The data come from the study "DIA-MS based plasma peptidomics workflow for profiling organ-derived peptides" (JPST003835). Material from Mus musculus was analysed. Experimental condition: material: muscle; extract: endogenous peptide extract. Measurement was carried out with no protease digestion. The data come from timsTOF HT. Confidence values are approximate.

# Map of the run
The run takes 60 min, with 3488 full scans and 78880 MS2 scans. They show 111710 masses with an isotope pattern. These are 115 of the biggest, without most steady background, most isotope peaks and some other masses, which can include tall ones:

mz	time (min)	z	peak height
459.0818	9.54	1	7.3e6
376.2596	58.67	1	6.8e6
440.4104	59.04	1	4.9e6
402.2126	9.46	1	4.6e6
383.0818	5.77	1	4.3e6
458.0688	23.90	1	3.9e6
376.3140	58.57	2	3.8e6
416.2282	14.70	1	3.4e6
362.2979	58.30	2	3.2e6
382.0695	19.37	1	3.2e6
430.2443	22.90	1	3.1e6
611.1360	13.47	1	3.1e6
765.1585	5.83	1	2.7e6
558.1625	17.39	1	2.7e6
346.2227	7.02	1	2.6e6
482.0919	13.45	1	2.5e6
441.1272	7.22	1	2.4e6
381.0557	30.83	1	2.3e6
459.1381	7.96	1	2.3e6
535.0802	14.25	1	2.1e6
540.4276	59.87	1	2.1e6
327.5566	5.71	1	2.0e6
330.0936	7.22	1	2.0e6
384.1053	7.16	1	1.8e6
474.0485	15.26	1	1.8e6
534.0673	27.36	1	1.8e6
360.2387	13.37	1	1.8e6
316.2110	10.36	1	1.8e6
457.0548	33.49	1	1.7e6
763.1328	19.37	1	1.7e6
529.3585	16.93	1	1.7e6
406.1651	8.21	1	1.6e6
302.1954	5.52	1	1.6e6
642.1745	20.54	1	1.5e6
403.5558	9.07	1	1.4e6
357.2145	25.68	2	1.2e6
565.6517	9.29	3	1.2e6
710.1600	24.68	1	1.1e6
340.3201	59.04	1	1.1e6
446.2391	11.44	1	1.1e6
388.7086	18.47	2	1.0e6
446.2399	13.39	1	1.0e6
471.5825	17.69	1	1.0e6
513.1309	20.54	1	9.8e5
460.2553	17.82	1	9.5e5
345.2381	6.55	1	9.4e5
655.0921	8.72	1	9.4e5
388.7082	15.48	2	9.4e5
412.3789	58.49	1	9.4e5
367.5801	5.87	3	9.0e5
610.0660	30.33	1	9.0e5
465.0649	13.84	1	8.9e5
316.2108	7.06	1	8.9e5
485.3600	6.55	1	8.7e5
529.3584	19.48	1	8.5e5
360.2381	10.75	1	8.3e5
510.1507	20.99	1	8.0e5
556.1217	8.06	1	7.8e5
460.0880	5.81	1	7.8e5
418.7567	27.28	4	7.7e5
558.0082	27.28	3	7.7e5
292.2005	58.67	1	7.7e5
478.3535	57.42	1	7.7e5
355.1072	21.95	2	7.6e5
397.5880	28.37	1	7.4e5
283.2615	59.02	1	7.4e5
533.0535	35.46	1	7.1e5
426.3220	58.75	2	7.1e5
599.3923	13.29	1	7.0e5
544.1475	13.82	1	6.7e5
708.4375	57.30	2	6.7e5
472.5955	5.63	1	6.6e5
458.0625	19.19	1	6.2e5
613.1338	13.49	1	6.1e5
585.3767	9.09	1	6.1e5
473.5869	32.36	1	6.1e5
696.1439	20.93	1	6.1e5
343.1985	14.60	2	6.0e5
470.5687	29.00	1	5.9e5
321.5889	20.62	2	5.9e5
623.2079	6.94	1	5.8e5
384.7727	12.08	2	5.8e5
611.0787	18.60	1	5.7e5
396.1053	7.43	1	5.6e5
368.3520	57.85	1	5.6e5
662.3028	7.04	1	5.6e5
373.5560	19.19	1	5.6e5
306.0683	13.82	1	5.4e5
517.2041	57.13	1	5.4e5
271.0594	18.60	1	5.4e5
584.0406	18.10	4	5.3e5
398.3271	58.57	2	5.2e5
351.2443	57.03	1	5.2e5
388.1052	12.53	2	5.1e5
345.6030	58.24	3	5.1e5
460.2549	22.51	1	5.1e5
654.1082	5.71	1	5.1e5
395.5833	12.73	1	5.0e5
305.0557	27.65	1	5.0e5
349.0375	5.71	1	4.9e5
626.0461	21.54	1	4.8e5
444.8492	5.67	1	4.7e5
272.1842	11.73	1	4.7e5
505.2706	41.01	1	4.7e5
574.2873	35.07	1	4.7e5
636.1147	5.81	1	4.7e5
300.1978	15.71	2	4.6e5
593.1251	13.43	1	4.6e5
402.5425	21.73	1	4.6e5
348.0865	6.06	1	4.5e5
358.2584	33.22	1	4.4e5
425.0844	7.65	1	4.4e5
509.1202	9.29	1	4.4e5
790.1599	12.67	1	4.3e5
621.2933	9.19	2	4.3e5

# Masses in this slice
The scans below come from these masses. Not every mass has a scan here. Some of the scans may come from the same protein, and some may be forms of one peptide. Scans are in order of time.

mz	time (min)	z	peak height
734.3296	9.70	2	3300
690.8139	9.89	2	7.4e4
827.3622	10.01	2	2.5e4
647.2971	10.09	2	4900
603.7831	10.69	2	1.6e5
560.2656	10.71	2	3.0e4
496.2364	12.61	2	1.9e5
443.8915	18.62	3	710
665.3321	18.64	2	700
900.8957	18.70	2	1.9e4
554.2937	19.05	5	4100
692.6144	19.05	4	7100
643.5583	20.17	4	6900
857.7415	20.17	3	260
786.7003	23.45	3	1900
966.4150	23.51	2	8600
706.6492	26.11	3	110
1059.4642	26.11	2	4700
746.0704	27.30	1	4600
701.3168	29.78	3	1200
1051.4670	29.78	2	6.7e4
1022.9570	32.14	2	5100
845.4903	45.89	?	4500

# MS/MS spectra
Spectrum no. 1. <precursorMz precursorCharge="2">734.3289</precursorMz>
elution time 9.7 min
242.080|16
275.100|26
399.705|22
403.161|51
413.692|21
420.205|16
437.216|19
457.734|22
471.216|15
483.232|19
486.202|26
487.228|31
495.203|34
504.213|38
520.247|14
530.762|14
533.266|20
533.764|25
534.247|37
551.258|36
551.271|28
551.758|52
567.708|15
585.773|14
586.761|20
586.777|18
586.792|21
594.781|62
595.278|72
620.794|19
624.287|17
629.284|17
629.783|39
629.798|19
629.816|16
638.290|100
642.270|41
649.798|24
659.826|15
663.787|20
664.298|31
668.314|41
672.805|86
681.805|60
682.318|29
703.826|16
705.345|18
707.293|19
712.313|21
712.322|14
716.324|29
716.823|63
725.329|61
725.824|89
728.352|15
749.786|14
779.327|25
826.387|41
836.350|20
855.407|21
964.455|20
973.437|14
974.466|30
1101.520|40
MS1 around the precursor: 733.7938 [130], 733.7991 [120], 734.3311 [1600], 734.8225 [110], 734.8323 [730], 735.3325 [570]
Annotation: 495.203 y5; 642.270 y6 +F; 779.327 y7 +H; 836.350 y8 +G; 964.455 y9 +K; 275.100 b2 +(-17.03)-QY; 403.161 b4 +GA; 504.213 b5 +T; 826.387 b8 +KGH; 413.692 b8(2+); 973.437 b9 +F; 487.228 b9(2+); 1101.520 b10 +Q; 551.258 b10(2+); 594.781 b11(2+) +S; 638.290 b12(2+) +S; 681.805 b13(2+) +S; 486.202 b5-18; 585.773 b11-18(2+); 629.284 b12-18(2+); 629.783 b12-17(2+); 672.805 b13-18(2+); 725.329 precursor-18(2+); 725.824 precursor-17(2+); 595.278 b11(2+) iso1
Likeliest peptide: (-17.03)-QYGATKGHFQSSSS
Est. probability: 0.99
Protein: Svs2 protein (Semg1, Q3B802)

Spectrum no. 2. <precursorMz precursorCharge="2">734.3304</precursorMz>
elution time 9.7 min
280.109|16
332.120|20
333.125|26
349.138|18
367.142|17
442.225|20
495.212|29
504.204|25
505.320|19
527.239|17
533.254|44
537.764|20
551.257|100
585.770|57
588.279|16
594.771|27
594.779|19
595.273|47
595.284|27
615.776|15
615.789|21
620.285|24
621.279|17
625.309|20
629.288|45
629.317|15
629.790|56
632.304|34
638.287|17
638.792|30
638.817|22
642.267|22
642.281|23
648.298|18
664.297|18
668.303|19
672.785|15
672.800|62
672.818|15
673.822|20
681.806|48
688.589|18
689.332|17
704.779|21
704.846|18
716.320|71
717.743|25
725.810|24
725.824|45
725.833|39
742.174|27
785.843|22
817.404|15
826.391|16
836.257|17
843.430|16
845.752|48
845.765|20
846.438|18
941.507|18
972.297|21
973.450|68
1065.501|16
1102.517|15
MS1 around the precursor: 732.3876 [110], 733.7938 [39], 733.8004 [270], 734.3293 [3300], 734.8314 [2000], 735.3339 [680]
Same precursor as scan 1 and at about the same time. The peaks in common include scan 1's b8, b9, b10(2+), b11(2+), b12(2+), b13(2+), y5 and y6.
Annotation: 280.109 y3 +SSS; 367.142 y4 +S; 495.212 y5 +Q; 642.267 y6 +F; 1065.501 y10; 533.254 y10(2+); 332.120 b3 +(-17.03)-QYG; 504.204 b5 +AT; 632.304 b6 +K; 689.332 b7 +G; 826.391 b8 +H; 973.450 b9 +F; 551.257 b10(2+) +Q; 594.779 b11(2+) +S; 638.287 b12(2+) +S; 681.806 b13(2+) +S; 349.138 y4-18; 588.279 y12-18(2+); 585.770 b11-18(2+); 629.288 b12-18(2+); 629.790 b12-17(2+); 672.800 b13-18(2+); 725.810 precursor-17(2+); 595.284 b11(2+) iso1
Likeliest peptide: (-17.03)-QYGATKGHFQSSSS
Est. probability: 0.99
Protein: Svs2 protein (Semg1, Q3B802)

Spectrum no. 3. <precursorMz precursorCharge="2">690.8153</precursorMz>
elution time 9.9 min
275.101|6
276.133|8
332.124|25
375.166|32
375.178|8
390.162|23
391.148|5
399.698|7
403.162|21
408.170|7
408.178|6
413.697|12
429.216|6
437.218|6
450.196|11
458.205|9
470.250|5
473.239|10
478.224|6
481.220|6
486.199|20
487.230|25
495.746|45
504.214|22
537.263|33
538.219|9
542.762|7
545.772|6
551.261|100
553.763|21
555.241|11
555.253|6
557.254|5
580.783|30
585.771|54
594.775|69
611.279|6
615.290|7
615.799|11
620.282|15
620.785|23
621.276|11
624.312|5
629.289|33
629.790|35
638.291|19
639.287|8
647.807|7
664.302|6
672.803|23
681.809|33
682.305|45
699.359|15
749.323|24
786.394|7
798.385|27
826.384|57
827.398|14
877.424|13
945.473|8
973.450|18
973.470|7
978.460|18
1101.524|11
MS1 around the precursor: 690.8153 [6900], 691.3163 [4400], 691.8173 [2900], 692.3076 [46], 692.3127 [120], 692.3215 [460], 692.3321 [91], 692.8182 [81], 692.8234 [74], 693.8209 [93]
Compared with scan 1, this peptide measures about 87.03 Da lighter. Shared peaks include that scan's b8, b8(2+), b9, b9(2+), b10, b10(2+), b11(2+) and b12(2+). Shifted by that mass: scan 1's y5 to 408.170 (y4 here), y6 to 555.241 (y5 here), y8 to 749.323 (y7 here), y9 to 877.424 (y8 here).
Annotation: 408.170 y4; 555.241 y5 +F; 749.323 y7 +GH; 375.166 y7(2+); 877.424 y8 +K; 978.460 y9 +T; 553.763 y11(2+) +GA; 275.101 b2 +(-17.03)-QY; 332.124 b3 +G; 403.162 b4 +A; 504.214 b5 +T; 826.384 b8 +KGH; 413.697 b8(2+); 973.450 b9 +F; 487.230 b9(2+); 1101.524 b10 +Q; 551.261 b10(2+); 594.775 b11(2+) +S; 638.291 b12(2+) +S; 390.162 y4-18; 391.148 y4-17; 538.219 y5-17; 481.220 y9-17(2+); 486.199 b5-18; 478.224 b9-18(2+); 585.771 b11-18(2+); 629.289 b12-18(2+); 798.385 a8; 681.809 precursor-18(2+); 682.305 precursor-17(2+); 276.133 FQ internal; 450.196 FQSS internal; 470.250 KGHF internal; 629.790 b12-18(2+) iso1
Likeliest peptide: (-17.03)-QYGATKGHFQSSS
Est. probability: 0.99
Protein: Svs2 protein (Semg1, Q3B802)

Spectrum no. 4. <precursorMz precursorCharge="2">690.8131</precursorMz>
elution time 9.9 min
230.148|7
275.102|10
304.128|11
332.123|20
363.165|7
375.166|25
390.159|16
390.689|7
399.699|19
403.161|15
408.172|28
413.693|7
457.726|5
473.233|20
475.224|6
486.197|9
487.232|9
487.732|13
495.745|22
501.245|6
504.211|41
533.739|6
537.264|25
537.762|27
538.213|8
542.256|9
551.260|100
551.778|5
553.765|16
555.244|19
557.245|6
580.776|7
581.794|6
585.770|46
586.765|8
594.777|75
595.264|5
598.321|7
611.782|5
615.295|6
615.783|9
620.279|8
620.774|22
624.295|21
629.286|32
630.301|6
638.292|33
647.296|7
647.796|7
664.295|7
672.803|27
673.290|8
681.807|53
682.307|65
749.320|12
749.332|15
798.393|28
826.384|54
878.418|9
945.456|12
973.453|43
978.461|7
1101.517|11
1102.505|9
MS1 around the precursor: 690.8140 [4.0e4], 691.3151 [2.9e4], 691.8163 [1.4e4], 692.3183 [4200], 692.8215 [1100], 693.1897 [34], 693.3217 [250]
The same precursor as scan 3 and at about the same time. The peaks in common include scan 3's b11(2+), b12(2+), y4, y5, y7, y7(2+), y9 and y11(2+).
Annotation: 408.172 y4; 555.244 y5 +F; 749.320 y7 +GH; 375.166 y7(2+); 978.461 y9 +TK; 553.765 y11(2+) +GA; 275.102 b2 +(-17.03)-QY; 332.123 b3 +G; 403.161 b4 +A; 504.211 b5 +T; 826.384 b8 +KGH; 413.693 b8(2+); 973.453 b9 +F; 487.232 b9(2+); 1101.517 b10 +Q; 551.260 b10(2+); 594.777 b11(2+) +S; 638.292 b12(2+) +S; 390.159 y4-18; 538.213 y5-17; 486.197 b5-18; 542.256 b10-18(2+); 585.770 b11-18(2+); 629.286 b12-18(2+); 304.128 a3; 798.393 a8; 945.456 a9; 681.807 precursor-18(2+); 682.307 precursor-17(2+); 230.148 TK internal; 363.165 FQS internal
Likeliest peptide: (-17.03)-QYGATKGHFQSSS
Est. probability: 0.99
Protein: Svs2 protein (Semg1, Q3B802)

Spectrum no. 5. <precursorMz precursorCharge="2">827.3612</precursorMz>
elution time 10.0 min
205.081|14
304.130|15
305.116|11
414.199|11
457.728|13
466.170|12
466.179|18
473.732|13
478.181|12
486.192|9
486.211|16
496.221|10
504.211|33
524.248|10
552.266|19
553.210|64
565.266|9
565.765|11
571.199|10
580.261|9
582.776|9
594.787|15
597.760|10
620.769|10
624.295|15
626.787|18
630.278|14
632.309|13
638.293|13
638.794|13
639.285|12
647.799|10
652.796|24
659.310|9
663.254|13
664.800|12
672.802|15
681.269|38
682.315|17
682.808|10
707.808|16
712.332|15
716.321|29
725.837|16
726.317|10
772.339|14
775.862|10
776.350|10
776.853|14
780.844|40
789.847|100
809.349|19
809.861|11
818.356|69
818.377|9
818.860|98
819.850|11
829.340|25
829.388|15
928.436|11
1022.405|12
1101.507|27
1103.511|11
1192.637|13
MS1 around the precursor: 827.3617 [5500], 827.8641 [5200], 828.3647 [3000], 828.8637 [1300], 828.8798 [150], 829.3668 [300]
Compared with scan 2, the neutral mass is about 186.06 Da heavier. Shared peaks include that scan's b5, b6 and b12(2+). Moved by the same mass: that scan's y3 to 466.179 (y5 here), y4 to 553.210 (y6 here), y5 to 681.269 (y7 here).
Annotation: 205.081 y2 +EG; 466.179 y5 +SSS; 553.210 y6 +S; 681.269 y7 +Q; 1022.405 y10 +GHF; 504.211 b5; 632.309 b6 +K; 1101.507 b10; 638.293 b12(2+) +SS; 789.847 b15(2+) +SSE; 663.254 y7-18; 652.796 y13-18(2+); 486.192 b5-18; 809.349 b8-17; 672.802 b13-18(2+); 716.321 b14-18(2+); 780.844 b15-18(2+); 304.130 a3; 818.356 precursor-18(2+); 818.860 precursor-17(2+); 638.794 b12(2+) iso1
Likeliest peptide: (-17.03)-QYGATKGHFQSSSSEG
Est. probability: 0.99
Protein: Svs2 protein (Semg1, Q3B802)

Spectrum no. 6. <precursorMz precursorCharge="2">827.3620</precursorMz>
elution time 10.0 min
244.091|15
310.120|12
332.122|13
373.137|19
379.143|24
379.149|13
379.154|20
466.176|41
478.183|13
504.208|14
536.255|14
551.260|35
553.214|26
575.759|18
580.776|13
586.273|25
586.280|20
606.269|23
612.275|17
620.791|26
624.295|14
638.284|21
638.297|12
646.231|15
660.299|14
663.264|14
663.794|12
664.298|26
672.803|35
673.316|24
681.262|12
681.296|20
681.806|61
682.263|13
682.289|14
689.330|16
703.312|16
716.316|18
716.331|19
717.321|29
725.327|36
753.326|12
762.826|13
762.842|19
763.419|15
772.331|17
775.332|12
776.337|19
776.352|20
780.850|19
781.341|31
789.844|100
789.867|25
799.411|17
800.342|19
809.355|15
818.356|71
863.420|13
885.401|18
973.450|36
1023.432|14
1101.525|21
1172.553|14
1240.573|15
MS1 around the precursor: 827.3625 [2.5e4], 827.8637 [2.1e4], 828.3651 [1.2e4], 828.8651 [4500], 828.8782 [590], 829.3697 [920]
Same precursor as scan 5 and at about the same time. Shared peaks include scan 5's b5, b10, b12(2+), b15(2+), y5, y6 and y7.
Annotation: 379.149 y4; 466.176 y5 +S; 553.214 y6 +S; 681.262 y7 +Q; 575.759 y11(2+); 332.122 b3 +(-17.03)-QYG; 504.208 b5 +AT; 689.330 b7 +KG; 973.450 b9 +HF; 1101.525 b10 +Q; 551.260 b10(2+); 638.297 b12(2+) +SS; 681.806 b13(2+) +S; 725.327 b14(2+) +S; 789.844 b15(2+) +E; 663.264 y7-18; 681.296 y14-18(2+); 762.842 y15-18(2+); 809.355 b8-17; 586.273 b11-17(2+); 672.803 b13-18(2+); 716.316 b14-18(2+); 780.850 b15-18(2+); 781.341 b15-17(2+); 818.356 precursor-18(2+)
Likeliest peptide: (-17.03)-QYGATKGHFQSSSSEG
Est. probability: 0.99
Protein: Svs2 protein (Semg1, Q3B802)

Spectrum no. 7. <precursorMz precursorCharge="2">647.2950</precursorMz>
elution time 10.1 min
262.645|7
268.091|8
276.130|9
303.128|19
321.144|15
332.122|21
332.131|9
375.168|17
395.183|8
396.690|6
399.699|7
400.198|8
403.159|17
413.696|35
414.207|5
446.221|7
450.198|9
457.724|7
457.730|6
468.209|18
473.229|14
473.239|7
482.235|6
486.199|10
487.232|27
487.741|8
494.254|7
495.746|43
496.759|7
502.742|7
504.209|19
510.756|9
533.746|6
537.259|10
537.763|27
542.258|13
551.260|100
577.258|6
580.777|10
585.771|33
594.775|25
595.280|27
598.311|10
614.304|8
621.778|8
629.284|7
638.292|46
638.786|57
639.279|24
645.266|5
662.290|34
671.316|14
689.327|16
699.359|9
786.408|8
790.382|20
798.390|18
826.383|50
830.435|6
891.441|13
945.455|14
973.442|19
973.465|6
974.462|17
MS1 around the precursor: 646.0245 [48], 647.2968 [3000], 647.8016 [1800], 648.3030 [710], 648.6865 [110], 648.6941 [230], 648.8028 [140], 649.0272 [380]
Compared with scan 4, this peptide measures about 87.04 Da lighter. Shared peaks include that scan's b4, b5, b8, b8(2+), b9, b9(2+), b10(2+) and b11(2+). Moved by the same mass: scan 4's y4 to 321.144 (y3 here), y5 to 468.209 (y4 here), y7 to 662.290 (y6 here), y9 to 891.441 (y8 here).
Annotation: 321.144 y3 +QSS; 468.209 y4 +F; 662.290 y6 +GH; 790.382 y7 +K; 891.441 y8 +T; 446.221 y8(2+); 332.122 b3 +(-17.03)-QYG; 403.159 b4 +A; 504.209 b5 +T; 689.327 b7 +KG; 826.383 b8 +H; 413.696 b8(2+); 973.442 b9 +F; 487.232 b9(2+); 551.260 b10(2+) +Q; 594.775 b11(2+) +S; 303.128 y3-18; 450.198 y4-18; 645.266 y6-17; 945.455 y9-17; 473.229 y9-17(2+); 486.199 b5-18; 671.316 b7-18; 542.258 b10-18(2+); 585.771 b11-18(2+); 375.168 a4; 798.390 a8; 638.292 precursor-18(2+); 638.786 precursor-17(2+); 595.280 b11(2+) iso1
Likeliest peptide: (-17.03)-QYGATKGHFQSS
Est. probability: 0.99
Protein: Svs2 protein (Semg1, Q3B802)

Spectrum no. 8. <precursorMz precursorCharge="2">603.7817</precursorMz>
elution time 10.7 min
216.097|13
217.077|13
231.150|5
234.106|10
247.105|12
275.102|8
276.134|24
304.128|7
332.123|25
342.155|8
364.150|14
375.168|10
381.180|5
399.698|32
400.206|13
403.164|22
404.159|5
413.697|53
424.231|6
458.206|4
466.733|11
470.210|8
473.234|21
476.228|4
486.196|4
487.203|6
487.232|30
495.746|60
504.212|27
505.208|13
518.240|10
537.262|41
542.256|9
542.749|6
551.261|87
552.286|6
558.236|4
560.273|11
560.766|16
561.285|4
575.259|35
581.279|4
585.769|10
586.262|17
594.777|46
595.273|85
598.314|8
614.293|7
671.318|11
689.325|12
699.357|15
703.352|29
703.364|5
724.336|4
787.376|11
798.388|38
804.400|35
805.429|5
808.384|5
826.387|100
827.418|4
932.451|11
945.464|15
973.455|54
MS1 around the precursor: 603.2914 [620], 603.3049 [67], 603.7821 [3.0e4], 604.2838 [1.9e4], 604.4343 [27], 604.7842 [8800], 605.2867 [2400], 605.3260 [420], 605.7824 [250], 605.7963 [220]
Compared with scan 7, this peptide measures about 87.03 Da lighter. Shared peaks include that scan's b4, b5, b7, b8, b8(2+), b9, b9(2+) and b10(2+). Shifted by that mass: that scan's y4 to 381.180 (y3 here), y6 to 575.259 (y5 here), y7 to 703.352 (y6 here), y8 to 804.400 (y7 here).
Annotation: 234.106 y2 +QS; 381.180 y3 +F; 518.240 y4 +H; 575.259 y5 +G; 703.352 y6 +K; 804.400 y7 +T; 932.451 y9 +GA; 466.733 y9(2+); 275.102 b2 +(-17.03)-QY; 332.123 b3 +G; 403.164 b4 +A; 504.212 b5 +T; 689.325 b7 +KG; 826.387 b8 +H; 413.697 b8(2+); 973.455 b9 +F; 487.232 b9(2+); 551.261 b10(2+) +Q; 216.097 y2-18; 364.150 y3-17; 558.236 y5-17; 787.376 y7-17; 486.196 b5-18; 614.293 b6-18; 671.318 b7-18; 808.384 b8-18; 542.256 b10-18(2+); 542.749 b10-17(2+); 247.105 a2; 304.128 a3; 375.168 a4; 798.388 a8; 945.464 a9; 594.777 precursor-18(2+); 595.273 precursor-17(2+); 276.134 FQ internal; 342.155 GHF internal; 424.231 TKGH internal
Likeliest peptide: (-17.03)-QYGATKGHFQS
Est. probability: 0.99
Protein: Svs2 protein (Semg1, Q3B802)

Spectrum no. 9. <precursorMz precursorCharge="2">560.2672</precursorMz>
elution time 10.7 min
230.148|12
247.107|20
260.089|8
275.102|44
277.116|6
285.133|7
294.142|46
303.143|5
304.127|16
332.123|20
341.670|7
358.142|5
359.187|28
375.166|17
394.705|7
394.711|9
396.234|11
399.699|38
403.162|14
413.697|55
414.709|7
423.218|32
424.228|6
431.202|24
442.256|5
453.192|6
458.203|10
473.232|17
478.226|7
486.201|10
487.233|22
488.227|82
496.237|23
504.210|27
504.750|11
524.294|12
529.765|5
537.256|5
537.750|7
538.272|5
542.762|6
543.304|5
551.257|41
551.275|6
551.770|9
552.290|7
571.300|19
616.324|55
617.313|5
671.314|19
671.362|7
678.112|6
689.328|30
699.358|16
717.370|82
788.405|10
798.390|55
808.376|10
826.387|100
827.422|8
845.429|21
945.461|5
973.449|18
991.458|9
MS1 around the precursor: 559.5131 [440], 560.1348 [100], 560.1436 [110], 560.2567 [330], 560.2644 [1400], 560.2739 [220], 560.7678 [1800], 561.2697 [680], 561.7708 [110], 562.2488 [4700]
Relative to scan 8, the neutral mass is about 87.03 Da lighter. Recurring here: scan 8's b3, b4, b5, b7, b8, b8(2+), b9 and b9(2+). Shifted by that mass: that scan's y3 to 294.142 (y2 here), y4 to 431.202 (y3 here), y5 to 488.227 (y4 here), y6 to 616.324 (y5 here), y7 to 717.370 (y6 here).
Annotation: 294.142 y2 +FQ; 431.202 y3 +H; 488.227 y4 +G; 616.324 y5 +K; 717.370 y6 +T; 359.187 y6(2+); 788.405 y7 +A; 394.705 y7(2+); 845.429 y8 +G; 423.218 y8(2+); 504.750 y9(2+) +Y; 275.102 b2 +(-17.03)-QY; 332.123 b3 +G; 403.162 b4 +A; 504.210 b5 +T; 689.328 b7 +KG; 826.387 b8 +H; 413.697 b8(2+); 973.449 b9 +F; 487.233 b9(2+); 277.116 y2-17; 699.358 y6-18; 827.422 y8-18; 414.709 y8-17(2+); 991.458 y9-17; 496.237 y9-17(2+); 486.201 b5-18; 671.314 b7-18; 808.376 b8-18; 478.226 b9-18(2+); 247.107 a2; 304.127 a3; 375.166 a4; 798.390 a8; 945.461 a9; 551.257 precursor-18(2+); 230.148 TK internal; 285.133 HF internal; 424.228 TKGH internal
Likeliest peptide: (-17.03)-QYGATKGHFQ
Est. probability: 0.99
Protein: Svs2 protein (Semg1, Q3B802)

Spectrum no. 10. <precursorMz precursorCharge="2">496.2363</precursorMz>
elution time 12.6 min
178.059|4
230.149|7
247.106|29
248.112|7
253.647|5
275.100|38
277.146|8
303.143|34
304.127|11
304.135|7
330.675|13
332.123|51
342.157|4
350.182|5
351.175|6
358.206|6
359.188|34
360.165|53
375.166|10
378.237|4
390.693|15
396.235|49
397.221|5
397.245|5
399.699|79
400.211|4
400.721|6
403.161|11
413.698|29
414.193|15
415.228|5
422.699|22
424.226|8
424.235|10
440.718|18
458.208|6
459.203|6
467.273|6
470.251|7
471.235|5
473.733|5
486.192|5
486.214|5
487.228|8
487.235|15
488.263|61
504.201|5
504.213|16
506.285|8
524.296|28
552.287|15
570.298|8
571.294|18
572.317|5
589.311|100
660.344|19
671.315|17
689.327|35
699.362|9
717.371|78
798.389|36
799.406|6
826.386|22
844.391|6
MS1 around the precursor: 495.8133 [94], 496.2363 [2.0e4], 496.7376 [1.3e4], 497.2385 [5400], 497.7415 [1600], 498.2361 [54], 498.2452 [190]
Against scan 9, this peptide measures about 128.06 Da lighter. The peaks in common include that scan's b2, b3, b4, b5, b7, b8 and b8(2+). Moved by the same mass: scan 9's y3 to 303.143 (y2 here), y4 to 360.165 (y3 here), y5 to 488.263 (y4 here), y6 to 589.311 (y5 here), y7 to 660.344 (y6 here).
Annotation: 303.143 y2 +HF; 360.165 y3 +G; 488.263 y4 +K; 589.311 y5 +T; 660.344 y6 +A; 330.675 y6(2+); 717.371 y7 +G; 359.188 y7(2+); 440.718 y8(2+) +Y; 275.100 b2 +(-17.03)-QY; 332.123 b3 +G; 403.161 b4 +A; 504.213 b5 +T; 689.327 b7 +KG; 826.386 b8 +H; 413.698 b8(2+); 342.157 y3-18; 470.251 y4-18; 471.235 y4-17; 571.294 y5-18; 699.362 y7-18; 350.182 y7-18(2+); 486.192 b5-18; 671.315 b7-18; 247.106 a2; 304.127 a3; 375.166 a4; 798.389 a8; 487.228 precursor-18(2+); 230.149 TK internal; 358.206 GATK internal
Likeliest peptide: (-17.03)-QYGATKGHF
Est. probability: 0.99
Protein: Svs2 protein (Semg1, Q3B802)

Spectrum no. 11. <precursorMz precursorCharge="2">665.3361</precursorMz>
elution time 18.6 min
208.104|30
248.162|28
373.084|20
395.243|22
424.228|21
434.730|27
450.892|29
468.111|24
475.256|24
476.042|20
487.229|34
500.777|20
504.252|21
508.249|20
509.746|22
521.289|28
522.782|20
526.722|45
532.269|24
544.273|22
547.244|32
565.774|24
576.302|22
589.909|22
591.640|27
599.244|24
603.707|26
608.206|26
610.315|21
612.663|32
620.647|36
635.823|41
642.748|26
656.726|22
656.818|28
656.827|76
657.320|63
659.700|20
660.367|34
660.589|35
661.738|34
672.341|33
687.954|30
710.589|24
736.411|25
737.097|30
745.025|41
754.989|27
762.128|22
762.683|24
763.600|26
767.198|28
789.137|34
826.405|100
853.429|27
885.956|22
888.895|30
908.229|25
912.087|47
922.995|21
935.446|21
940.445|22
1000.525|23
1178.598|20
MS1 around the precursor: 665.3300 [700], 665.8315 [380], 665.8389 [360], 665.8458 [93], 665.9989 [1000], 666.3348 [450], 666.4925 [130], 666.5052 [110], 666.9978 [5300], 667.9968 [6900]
Annotation: 248.162 y2 +TK; 672.341 y5 +NYF; 826.405 y7 +PG; 940.445 y8 +N; 544.273 y9(2+) +F; 504.252 b4; 935.446 b8; 487.229 b4-17; 656.818 precursor-17(2+)
Likeliest peptide: KNFNPGNYFTK
Est. probability: 0.98
Protein: a variant or close relative of Svs2 protein (Semg1, Q3B802)

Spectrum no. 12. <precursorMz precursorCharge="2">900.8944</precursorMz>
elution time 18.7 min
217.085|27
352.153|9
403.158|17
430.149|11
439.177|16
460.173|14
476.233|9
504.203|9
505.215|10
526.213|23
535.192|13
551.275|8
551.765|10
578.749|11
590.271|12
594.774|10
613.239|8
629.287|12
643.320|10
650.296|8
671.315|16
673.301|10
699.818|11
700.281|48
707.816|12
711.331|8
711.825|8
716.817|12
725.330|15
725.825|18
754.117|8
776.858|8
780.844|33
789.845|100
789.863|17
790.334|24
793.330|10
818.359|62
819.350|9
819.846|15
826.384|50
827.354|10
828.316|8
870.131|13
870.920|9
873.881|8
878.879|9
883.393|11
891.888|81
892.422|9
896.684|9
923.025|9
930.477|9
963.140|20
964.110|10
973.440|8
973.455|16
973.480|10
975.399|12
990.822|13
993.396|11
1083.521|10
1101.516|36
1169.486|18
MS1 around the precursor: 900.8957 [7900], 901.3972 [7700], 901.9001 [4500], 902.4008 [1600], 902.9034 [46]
Relative to scan 6, this peptide measures about 147.06 Da heavier. Recurring here: that scan's b5, b9, b10, b14(2+) and b15(2+). Moved by the same mass: scan 6's y4 to 526.213 (y5 here), y5 to 613.239 (y6 here), y6 to 700.281 (y7 here).
Annotation: 352.153 y3 +EGF; 439.177 y4 +S; 526.213 y5 +S; 613.239 y6 +S; 700.281 y7 +S; 975.399 y9 +FQ; 1169.486 y11 +GH; 699.818 y13(2+) +TK; 403.158 b4; 504.203 b5 +T; 826.384 b8 +KGH; 973.455 b9 +F; 1101.516 b10 +Q; 594.774 b11(2+) +S; 725.330 b14(2+) +SSS; 789.845 b15(2+) +E; 818.359 b16(2+) +G; 671.315 b7-18; 1083.521 b10-18; 629.287 b12-18(2+); 673.301 b13-17(2+); 716.817 b14-17(2+); 780.844 b15-18(2+); 891.888 precursor-18(2+)
Likeliest peptide: (-17.03)-QYGATKGHFQSSSSEGF
Est. probability: 0.99
Protein: Svs2 protein (Semg1, Q3B802)

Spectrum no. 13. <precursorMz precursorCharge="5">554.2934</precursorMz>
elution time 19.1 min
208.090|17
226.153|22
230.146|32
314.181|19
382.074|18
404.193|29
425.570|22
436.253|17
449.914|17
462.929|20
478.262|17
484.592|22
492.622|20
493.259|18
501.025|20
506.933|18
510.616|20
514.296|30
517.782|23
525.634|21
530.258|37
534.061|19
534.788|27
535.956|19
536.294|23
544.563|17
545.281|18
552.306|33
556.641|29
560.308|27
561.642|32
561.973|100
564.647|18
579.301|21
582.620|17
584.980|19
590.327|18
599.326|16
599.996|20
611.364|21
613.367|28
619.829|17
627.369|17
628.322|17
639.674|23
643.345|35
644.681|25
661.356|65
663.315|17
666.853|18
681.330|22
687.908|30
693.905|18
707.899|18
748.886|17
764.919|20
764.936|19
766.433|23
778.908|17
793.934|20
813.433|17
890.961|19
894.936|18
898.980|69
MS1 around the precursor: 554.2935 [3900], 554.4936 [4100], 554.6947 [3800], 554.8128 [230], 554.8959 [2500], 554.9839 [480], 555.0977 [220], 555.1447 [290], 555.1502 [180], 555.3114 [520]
Annotation: 560.308 y6; 661.356 y7 +T; 613.367 b5; 707.899 b11(2+); 764.919 b12(2+) +N; 561.642 b14(3+) +PG; 898.980 b15(2+) +N; 643.345 y7-18; 314.181 KGGA internal
Likeliest peptide: KKVQEQQRKNFNPGNYFTKGGADL
Est. probability: 0.90
Protein: a variant or close relative of Svs2 protein (Semg1, Q3B802)

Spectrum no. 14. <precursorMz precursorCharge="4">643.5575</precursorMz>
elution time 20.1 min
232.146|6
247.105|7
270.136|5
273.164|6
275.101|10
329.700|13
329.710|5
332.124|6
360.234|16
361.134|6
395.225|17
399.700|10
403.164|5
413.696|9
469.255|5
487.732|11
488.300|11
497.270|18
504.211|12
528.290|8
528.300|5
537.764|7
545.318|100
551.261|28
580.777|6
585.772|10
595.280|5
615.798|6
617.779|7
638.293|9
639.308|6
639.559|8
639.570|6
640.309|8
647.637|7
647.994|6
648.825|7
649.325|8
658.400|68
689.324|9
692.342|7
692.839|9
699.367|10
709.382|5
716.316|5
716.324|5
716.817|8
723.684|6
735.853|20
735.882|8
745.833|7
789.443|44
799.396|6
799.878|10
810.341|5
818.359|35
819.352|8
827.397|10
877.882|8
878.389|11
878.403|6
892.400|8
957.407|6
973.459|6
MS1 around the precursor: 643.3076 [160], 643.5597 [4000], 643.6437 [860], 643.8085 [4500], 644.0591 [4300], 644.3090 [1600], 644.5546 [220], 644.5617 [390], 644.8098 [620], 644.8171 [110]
Relative to scan 12, this peptide measures about 770.43 Da heavier. The peaks in common include that scan's b4, b5, b9 and b16(2+).
Annotation: 360.234 y3 +KGR; 488.300 y4 +Q; 545.318 y5 +G; 273.164 y5(2+); 658.400 y6 +L; 329.700 y6(2+); 789.443 y7 +M; 395.225 y7(2+); 497.270 y9(2+) +GF; 648.825 y12(2+) +SSE; 692.342 y13(2+) +S; 735.853 y14(2+) +S; 799.878 y15(2+) +Q; 723.684 y20(3+); 615.798 y23(4+) +YGA; 275.101 b2 +(-17.03)-QY; 332.124 b3 +G; 403.164 b4 +A; 504.211 b5 +T; 689.324 b7 +KG; 413.696 b8(2+) +H; 973.459 b9 +F; 551.261 b10(2+) +Q; 638.293 b12(2+) +SS; 818.359 b16(2+); 957.407 b18(2+) +FM; 528.290 y5-17; 640.309 y12-17(2+); 585.772 b11-18(2+); 716.316 b14-18(2+); 716.817 b14-17(2+); 247.105 a2; 639.308 precursor-17(4+); 361.134 SSEG internal; 639.559 precursor-17(4+) iso1; 649.325 y12(2+) iso1; 692.839 y13(2+) iso1
Likeliest peptide: (-17.03)-QYGATKGHFQSSSSEGFMLGQKGR
Est. probability: 0.99
Protein: Svs2 protein (Semg1, Q3B802)

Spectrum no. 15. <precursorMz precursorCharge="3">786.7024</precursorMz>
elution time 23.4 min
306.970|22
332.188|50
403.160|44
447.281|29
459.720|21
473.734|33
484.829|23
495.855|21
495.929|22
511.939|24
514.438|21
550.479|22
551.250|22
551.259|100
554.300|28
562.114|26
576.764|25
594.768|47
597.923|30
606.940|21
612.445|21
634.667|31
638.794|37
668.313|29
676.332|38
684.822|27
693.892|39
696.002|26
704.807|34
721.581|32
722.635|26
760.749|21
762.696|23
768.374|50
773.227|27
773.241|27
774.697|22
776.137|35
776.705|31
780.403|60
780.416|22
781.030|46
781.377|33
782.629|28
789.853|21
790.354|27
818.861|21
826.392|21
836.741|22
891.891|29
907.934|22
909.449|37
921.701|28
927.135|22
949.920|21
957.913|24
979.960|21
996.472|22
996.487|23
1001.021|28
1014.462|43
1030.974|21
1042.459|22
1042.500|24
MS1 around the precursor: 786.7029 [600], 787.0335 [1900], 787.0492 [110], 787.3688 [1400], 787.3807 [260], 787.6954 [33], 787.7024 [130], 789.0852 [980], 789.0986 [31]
Compared with scan 12, this peptide measures about 557.31 Da heavier. Recurring here: scan 12's b4, b8, b11(2+) and b15(2+). Shifted by that mass: scan 12's y3 to 909.449 (y8 here), y4 to 996.487 (y9 here).
Annotation: 332.188 y3 +GQK; 780.403 y7; 909.449 y8 +E; 996.487 y9 +S; 1042.500 y20(2+); 403.160 b4; 826.392 b8; 551.259 b10(2+) +FQ; 594.768 b11(2+) +S; 789.853 b15(2+); 891.891 b17(2+) +GF; 1042.459 b20(2+) +MLG; 576.764 y11-18(2+); 684.822 y13-17(2+); 781.030 precursor-17(3+); 790.354 b15(2+) iso1
Likeliest peptide: (-17.03)-QYGATKGHFQSSSSEGFMLGQK
Est. probability: 0.99
Protein: Svs2 protein (Semg1, Q3B802)

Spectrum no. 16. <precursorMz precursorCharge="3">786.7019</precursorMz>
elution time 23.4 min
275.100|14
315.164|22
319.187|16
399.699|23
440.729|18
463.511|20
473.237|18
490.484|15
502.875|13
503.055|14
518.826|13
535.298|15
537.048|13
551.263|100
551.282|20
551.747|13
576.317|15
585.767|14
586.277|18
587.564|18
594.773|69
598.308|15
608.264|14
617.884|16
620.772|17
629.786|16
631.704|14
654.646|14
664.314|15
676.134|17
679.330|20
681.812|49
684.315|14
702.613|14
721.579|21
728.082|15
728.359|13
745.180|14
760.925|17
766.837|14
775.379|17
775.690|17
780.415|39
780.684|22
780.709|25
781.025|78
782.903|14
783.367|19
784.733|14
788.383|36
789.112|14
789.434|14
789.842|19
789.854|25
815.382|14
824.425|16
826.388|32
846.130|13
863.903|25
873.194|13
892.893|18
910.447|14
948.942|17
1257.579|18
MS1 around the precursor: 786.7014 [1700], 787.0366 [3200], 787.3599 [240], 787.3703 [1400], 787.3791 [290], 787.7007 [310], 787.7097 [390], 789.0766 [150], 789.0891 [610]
Same precursor as scan 15 and at about the same time. Recurring here: that scan's b8, b10(2+), b11(2+), b15(2+) and y7.
Annotation: 576.317 y5; 780.415 y7 +GF; 585.767 y11(2+); 1257.579 y12 +S; 863.903 y16(2+); 275.100 b2 +(-17.03)-QY; 826.388 b8; 551.263 b10(2+) +FQ; 594.773 b11(2+) +S; 681.812 b13(2+) +SS; 789.842 b15(2+) +SE; 315.164 y3-17; 620.772 y12-17(2+); 684.315 y13-18(2+); 629.786 b12-17(2+); 780.684 precursor-18(3+); 781.025 precursor-17(3+)
Likeliest peptide: (-17.03)-QYGATKGHFQSSSSEGFMLGQK
Est. probability: 0.90
Protein: Svs2 protein (Semg1, Q3B802)

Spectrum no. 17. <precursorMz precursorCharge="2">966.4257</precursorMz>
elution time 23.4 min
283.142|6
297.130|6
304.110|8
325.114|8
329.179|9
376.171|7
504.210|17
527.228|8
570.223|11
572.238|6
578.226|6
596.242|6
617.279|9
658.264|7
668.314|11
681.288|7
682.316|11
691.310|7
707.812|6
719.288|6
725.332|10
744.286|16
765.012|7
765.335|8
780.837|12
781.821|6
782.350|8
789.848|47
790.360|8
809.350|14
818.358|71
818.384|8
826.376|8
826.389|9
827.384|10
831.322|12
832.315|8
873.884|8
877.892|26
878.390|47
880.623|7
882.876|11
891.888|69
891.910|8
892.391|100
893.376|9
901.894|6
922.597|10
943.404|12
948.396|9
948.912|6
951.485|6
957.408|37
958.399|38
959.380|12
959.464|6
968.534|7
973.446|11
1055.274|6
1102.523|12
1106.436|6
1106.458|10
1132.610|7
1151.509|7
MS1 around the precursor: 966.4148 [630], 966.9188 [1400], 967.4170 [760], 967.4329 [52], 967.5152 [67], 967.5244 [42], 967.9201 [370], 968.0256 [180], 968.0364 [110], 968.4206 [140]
Relative to scan 12, the neutral mass is about 131.06 Da heavier. Shared peaks include that scan's b5, b8, b9, b14(2+), b15(2+) and b16(2+). Moved by the same mass, divided by the ion's charge: scan 12's y6 to 744.286 (y7 here), y9 to 1106.436 (y10 here), y13(2+) to 765.335 (y14(2+) here).
Annotation: 297.130 y2 +FM; 570.223 y5 +SEG; 744.286 y7 +SS; 831.322 y8 +S; 959.380 y9 +Q; 1106.436 y10 +F; 765.335 y14(2+); 504.210 b5; 826.389 b8 +KGH; 973.446 b9 +F; 725.332 b14(2+); 789.848 b15(2+) +E; 818.358 b16(2+) +G; 891.888 b17(2+) +F; 901.894 y17-18(2+); 809.350 b8-17; 780.837 b15-18(2+); 882.876 b17-18(2+); 957.408 precursor-18(2+); 892.391 b17(2+) iso1
Likeliest peptide: (-17.03)-QYGATKGHFQSSSSEGFM
Est. probability: 0.90
Protein: Svs2 protein (Semg1, Q3B802)

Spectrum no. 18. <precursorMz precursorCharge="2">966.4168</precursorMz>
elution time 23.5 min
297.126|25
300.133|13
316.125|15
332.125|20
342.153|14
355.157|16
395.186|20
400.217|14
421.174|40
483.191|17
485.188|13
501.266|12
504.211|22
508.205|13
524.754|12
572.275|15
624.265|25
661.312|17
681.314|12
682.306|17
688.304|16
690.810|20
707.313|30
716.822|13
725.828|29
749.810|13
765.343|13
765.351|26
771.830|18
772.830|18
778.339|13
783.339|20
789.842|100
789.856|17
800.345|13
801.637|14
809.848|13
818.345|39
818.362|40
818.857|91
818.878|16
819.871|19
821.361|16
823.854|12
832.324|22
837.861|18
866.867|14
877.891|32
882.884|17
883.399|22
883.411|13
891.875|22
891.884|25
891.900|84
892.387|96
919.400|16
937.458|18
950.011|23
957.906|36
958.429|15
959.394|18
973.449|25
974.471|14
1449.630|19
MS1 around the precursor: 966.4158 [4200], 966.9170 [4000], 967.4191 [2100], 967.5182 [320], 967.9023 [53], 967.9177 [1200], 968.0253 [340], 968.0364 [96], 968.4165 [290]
The same precursor as scan 17 and at about the same time. The peaks in common include scan 17's b5, b9, b15(2+), b16(2+), b17(2+), y2, y9 and y14(2+).
Annotation: 297.126 y2 +FM; 483.191 y4 +EG; 959.394 y9; 765.343 y14(2+); 332.125 b3 +(-17.03)-QYG; 504.211 b5 +AT; 973.449 b9; 1449.630 b14; 789.842 b15(2+) +E; 818.362 b16(2+) +G; 891.884 b17(2+) +F; 716.822 b14-17(2+); 809.848 b16-17(2+); 882.884 b17-18(2+); 957.906 precursor-17(2+); 421.174 SEGF internal
Likeliest peptide: (-17.03)-QYGATKGHFQSSSSEGFM
Est. probability: 0.90
Protein: Svs2 protein (Semg1, Q3B802)

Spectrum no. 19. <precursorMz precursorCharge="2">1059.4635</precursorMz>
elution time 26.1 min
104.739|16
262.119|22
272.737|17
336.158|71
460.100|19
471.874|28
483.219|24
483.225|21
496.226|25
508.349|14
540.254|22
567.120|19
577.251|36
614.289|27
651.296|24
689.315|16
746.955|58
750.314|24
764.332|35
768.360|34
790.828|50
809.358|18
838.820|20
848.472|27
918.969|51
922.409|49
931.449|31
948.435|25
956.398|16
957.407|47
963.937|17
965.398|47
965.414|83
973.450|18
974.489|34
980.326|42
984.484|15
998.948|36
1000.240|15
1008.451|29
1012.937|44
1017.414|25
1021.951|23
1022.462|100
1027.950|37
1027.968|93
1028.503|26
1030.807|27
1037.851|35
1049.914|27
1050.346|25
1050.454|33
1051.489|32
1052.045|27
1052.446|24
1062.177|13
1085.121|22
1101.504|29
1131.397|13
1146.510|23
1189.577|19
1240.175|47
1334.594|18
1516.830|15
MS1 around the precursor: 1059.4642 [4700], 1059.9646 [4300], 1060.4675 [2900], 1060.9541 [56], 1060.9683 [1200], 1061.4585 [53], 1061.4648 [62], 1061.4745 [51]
Compared with scan 12, the neutral mass is about 317.14 Da heavier. The peaks in common include that scan's b9 and b10. Moved by the same mass: scan 12's y7 to 1017.414 (y10 here).
Annotation: 336.158 y3 +M(+15.99)LG; 483.225 y4 +F; 540.254 y5 +G; 1017.414 y10; 922.409 y18(2+); 689.315 b7; 973.450 b9 +HF; 1101.504 b10 +Q; 965.414 b18(2+); 1021.951 b19(2+) +L; 614.289 b6-18; 809.358 b8-17; 956.398 b18-18(2+); 1012.937 b19-18(2+); 1050.454 precursor-18(2+)
Likeliest peptide: (-17.03)-QYGATKGHFQSSSSEGFM(+15.99)LG
Est. probability: 0.90
Protein: Svs2 protein (Semg1, Q3B802)

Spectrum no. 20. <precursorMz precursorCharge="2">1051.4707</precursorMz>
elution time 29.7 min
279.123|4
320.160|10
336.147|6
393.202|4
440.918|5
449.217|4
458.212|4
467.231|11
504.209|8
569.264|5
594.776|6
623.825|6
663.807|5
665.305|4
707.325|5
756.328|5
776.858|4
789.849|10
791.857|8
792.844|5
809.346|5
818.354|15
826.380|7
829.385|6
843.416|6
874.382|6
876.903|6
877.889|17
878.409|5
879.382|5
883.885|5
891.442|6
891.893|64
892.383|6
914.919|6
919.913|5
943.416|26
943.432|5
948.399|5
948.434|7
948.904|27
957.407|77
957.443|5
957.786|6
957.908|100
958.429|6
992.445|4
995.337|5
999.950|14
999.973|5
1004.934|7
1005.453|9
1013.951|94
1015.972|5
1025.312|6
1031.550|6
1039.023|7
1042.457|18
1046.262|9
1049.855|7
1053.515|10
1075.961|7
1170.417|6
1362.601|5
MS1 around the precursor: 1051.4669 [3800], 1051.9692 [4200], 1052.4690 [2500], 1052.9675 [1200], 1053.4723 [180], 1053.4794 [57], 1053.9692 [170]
Against scan 19, the neutral mass is about 15.99 Da lighter. Moved by the same mass, divided by the ion's charge: that scan's b18(2+) to 957.407, b19(2+) to 1013.951, y4 to 467.231.
Annotation: 320.160 y3 +MLG; 467.231 y4 +F; 504.209 b5; 826.380 b8 +KGH; 594.776 b11(2+) +FQS; 1362.601 b13 +SS; 789.849 b15(2+) +SE; 818.354 b16(2+) +G; 891.893 b17(2+) +F; 957.407 b18(2+) +M; 1013.951 b19(2+) +L; 876.903 y17-18(2+); 809.346 b8-17; 948.399 b18-18(2+); 948.904 b18-17(2+); 1004.934 b19-18(2+); 1005.453 b19-17(2+); 1042.457 precursor-18(2+); 957.908 b18(2+) iso1
Likeliest peptide: (-17.03)-QYGATKGHFQSSSSEGFMLG
Est. probability: 0.90
Protein: Svs2 protein (Semg1, Q3B802)

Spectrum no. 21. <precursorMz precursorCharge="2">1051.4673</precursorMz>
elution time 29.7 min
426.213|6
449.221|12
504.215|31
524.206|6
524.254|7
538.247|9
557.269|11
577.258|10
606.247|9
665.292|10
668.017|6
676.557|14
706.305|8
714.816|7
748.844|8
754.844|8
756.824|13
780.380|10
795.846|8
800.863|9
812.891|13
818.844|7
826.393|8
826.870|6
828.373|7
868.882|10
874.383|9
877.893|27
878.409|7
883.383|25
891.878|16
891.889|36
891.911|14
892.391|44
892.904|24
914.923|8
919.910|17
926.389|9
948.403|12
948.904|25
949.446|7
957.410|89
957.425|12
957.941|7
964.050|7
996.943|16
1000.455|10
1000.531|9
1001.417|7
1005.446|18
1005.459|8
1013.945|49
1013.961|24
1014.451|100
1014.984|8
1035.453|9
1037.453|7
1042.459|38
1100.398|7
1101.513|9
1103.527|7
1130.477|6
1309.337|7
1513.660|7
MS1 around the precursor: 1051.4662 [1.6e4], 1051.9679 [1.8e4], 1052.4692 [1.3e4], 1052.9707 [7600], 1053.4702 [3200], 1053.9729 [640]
Same precursor as scan 20 and at about the same time. Recurring here: scan 20's b5, b8, b17(2+), b18(2+) and b19(2+).
Annotation: 524.254 y5; 1001.417 y10; 504.215 b5; 826.393 b8 +KGH; 1101.513 b10 +FQ; 891.889 b17(2+); 957.410 b18(2+) +M; 1013.945 b19(2+) +L; 449.221 y4-18; 883.383 b17-17(2+); 948.403 b18-18(2+); 948.904 b18-17(2+); 1005.446 b19-17(2+); 1042.459 precursor-18(2+); 892.391 b17(2+) iso1; 1014.451 b19(2+) iso1
Likeliest peptide: (-17.03)-QYGATKGHFQSSSSEGFMLG
Est. probability: 0.90
Protein: Svs2 protein (Semg1, Q3B802)

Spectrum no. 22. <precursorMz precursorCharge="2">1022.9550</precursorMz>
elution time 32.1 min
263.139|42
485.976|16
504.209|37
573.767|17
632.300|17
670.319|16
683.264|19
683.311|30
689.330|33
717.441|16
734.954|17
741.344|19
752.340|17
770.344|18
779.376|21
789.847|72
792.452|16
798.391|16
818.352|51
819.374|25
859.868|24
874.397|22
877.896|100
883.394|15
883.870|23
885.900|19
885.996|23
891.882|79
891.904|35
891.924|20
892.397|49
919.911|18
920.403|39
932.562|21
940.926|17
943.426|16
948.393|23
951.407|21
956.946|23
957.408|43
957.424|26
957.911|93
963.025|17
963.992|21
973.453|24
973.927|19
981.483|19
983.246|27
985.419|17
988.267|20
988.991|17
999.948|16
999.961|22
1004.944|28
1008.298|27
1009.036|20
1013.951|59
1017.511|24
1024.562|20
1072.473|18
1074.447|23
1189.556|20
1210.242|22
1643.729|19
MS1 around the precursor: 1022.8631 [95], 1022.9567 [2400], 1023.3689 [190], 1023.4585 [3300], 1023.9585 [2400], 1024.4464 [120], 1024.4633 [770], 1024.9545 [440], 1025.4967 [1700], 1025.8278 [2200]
Relative to scan 21, this peptide measures about 57.02 Da lighter. The peaks in common include that scan's b5, b17(2+) and b18(2+).
Annotation: 263.139 y2 +ML; 683.311 y6; 770.344 y7 +S; 1072.473 y10 +QSS; 885.900 y17(2+); 504.209 b5; 632.300 b6 +K; 689.330 b7 +G; 973.453 b9 +HF; 789.847 b15(2+); 818.352 b16(2+) +G; 891.882 b17(2+) +F; 957.408 b18(2+) +M; 752.340 y7-18; 883.394 b17-17(2+); 948.393 b18-18(2+); 1013.951 precursor-18(2+); 957.911 b18(2+) iso1
Likeliest peptide: (-17.03)-QYGATKGHFQSSSSEGFML
Est. probability: 0.99
Protein: Svs2 protein (Semg1, Q3B802)

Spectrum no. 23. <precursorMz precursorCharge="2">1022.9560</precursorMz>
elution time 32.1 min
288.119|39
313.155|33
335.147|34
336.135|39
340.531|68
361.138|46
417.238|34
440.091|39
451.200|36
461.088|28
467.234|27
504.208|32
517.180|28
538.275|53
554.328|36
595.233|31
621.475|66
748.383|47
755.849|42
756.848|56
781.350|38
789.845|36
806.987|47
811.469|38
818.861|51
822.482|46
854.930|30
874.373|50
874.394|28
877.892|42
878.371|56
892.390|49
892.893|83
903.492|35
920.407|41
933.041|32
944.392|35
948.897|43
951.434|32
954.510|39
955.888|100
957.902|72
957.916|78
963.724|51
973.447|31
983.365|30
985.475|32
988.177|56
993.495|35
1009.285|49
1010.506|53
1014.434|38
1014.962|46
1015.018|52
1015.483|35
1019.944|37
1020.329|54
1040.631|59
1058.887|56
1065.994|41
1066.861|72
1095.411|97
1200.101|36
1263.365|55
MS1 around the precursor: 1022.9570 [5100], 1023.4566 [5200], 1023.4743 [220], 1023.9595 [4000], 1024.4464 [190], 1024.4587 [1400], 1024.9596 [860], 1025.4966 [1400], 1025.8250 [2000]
Same precursor as scan 22 and at about the same time. The peaks in common include that scan's b5, b9 and b15(2+).
Annotation: 467.234 y4; 944.392 y9; 504.208 b5; 973.447 b9; 789.845 b15(2+); 948.897 b18-17(2+); 1014.434 precursor-17(2+)
Likeliest peptide: (-17.03)-QYGATKGHFQSSSSEGFML
Est. probability: 0.60
Protein: Svs2 protein (Semg1, Q3B802), if the peptide is right

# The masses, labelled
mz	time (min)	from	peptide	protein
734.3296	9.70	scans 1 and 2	(-17.03)-QYGATKGHFQSSSS	Semg1
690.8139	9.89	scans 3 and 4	(-17.03)-QYGATKGHFQSSS	Semg1
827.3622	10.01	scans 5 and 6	(-17.03)-QYGATKGHFQSSSSEG	Semg1
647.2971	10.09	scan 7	(-17.03)-QYGATKGHFQSS	Semg1
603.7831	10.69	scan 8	(-17.03)-QYGATKGHFQS	Semg1
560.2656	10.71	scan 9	(-17.03)-QYGATKGHFQ	Semg1
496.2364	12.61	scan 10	(-17.03)-QYGATKGHF	Semg1
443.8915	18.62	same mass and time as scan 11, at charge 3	KNFNPGNYFTK	a variant or close relative of Semg1
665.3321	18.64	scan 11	KNFNPGNYFTK	a variant or close relative of Semg1
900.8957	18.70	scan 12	(-17.03)-QYGATKGHFQSSSSEGF	Semg1
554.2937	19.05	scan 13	KKVQEQQRKNFNPGNYFTKGGADL	a variant or close relative of Semg1
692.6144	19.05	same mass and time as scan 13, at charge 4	KKVQEQQRKNFNPGNYFTKGGADL	a variant or close relative of Semg1
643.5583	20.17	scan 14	(-17.03)-QYGATKGHFQSSSSEGFMLGQKGR	Semg1
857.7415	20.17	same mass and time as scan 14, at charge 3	(-17.03)-QYGATKGHFQSSSSEGFMLGQKGR	Semg1
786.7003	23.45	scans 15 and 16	(-17.03)-QYGATKGHFQSSSSEGFMLGQK	Semg1
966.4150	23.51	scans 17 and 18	(-17.03)-QYGATKGHFQSSSSEGFM	Semg1
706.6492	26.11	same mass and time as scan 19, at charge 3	(-17.03)-QYGATKGHFQSSSSEGFM(+15.99)LG	Semg1
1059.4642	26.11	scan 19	(-17.03)-QYGATKGHFQSSSSEGFM(+15.99)LG	Semg1
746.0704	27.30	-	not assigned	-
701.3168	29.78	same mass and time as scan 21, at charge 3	(-17.03)-QYGATKGHFQSSSSEGFMLG	Semg1
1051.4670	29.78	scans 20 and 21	(-17.03)-QYGATKGHFQSSSSEGFMLG	Semg1
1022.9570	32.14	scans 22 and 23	(-17.03)-QYGATKGHFQSSSSEGFML	Semg1
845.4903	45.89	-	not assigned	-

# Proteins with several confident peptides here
- Scans 1, 2, 3, 4, 5, 6, 7, 8, 9, 10, 11, 12, 13, 14, 15, 16, 17, 18, 19, 20, 21 and 22: 15 peptides of Svs2 protein (Semg1, Q3B802) or of its close relatives. Scan 23 may belong here too.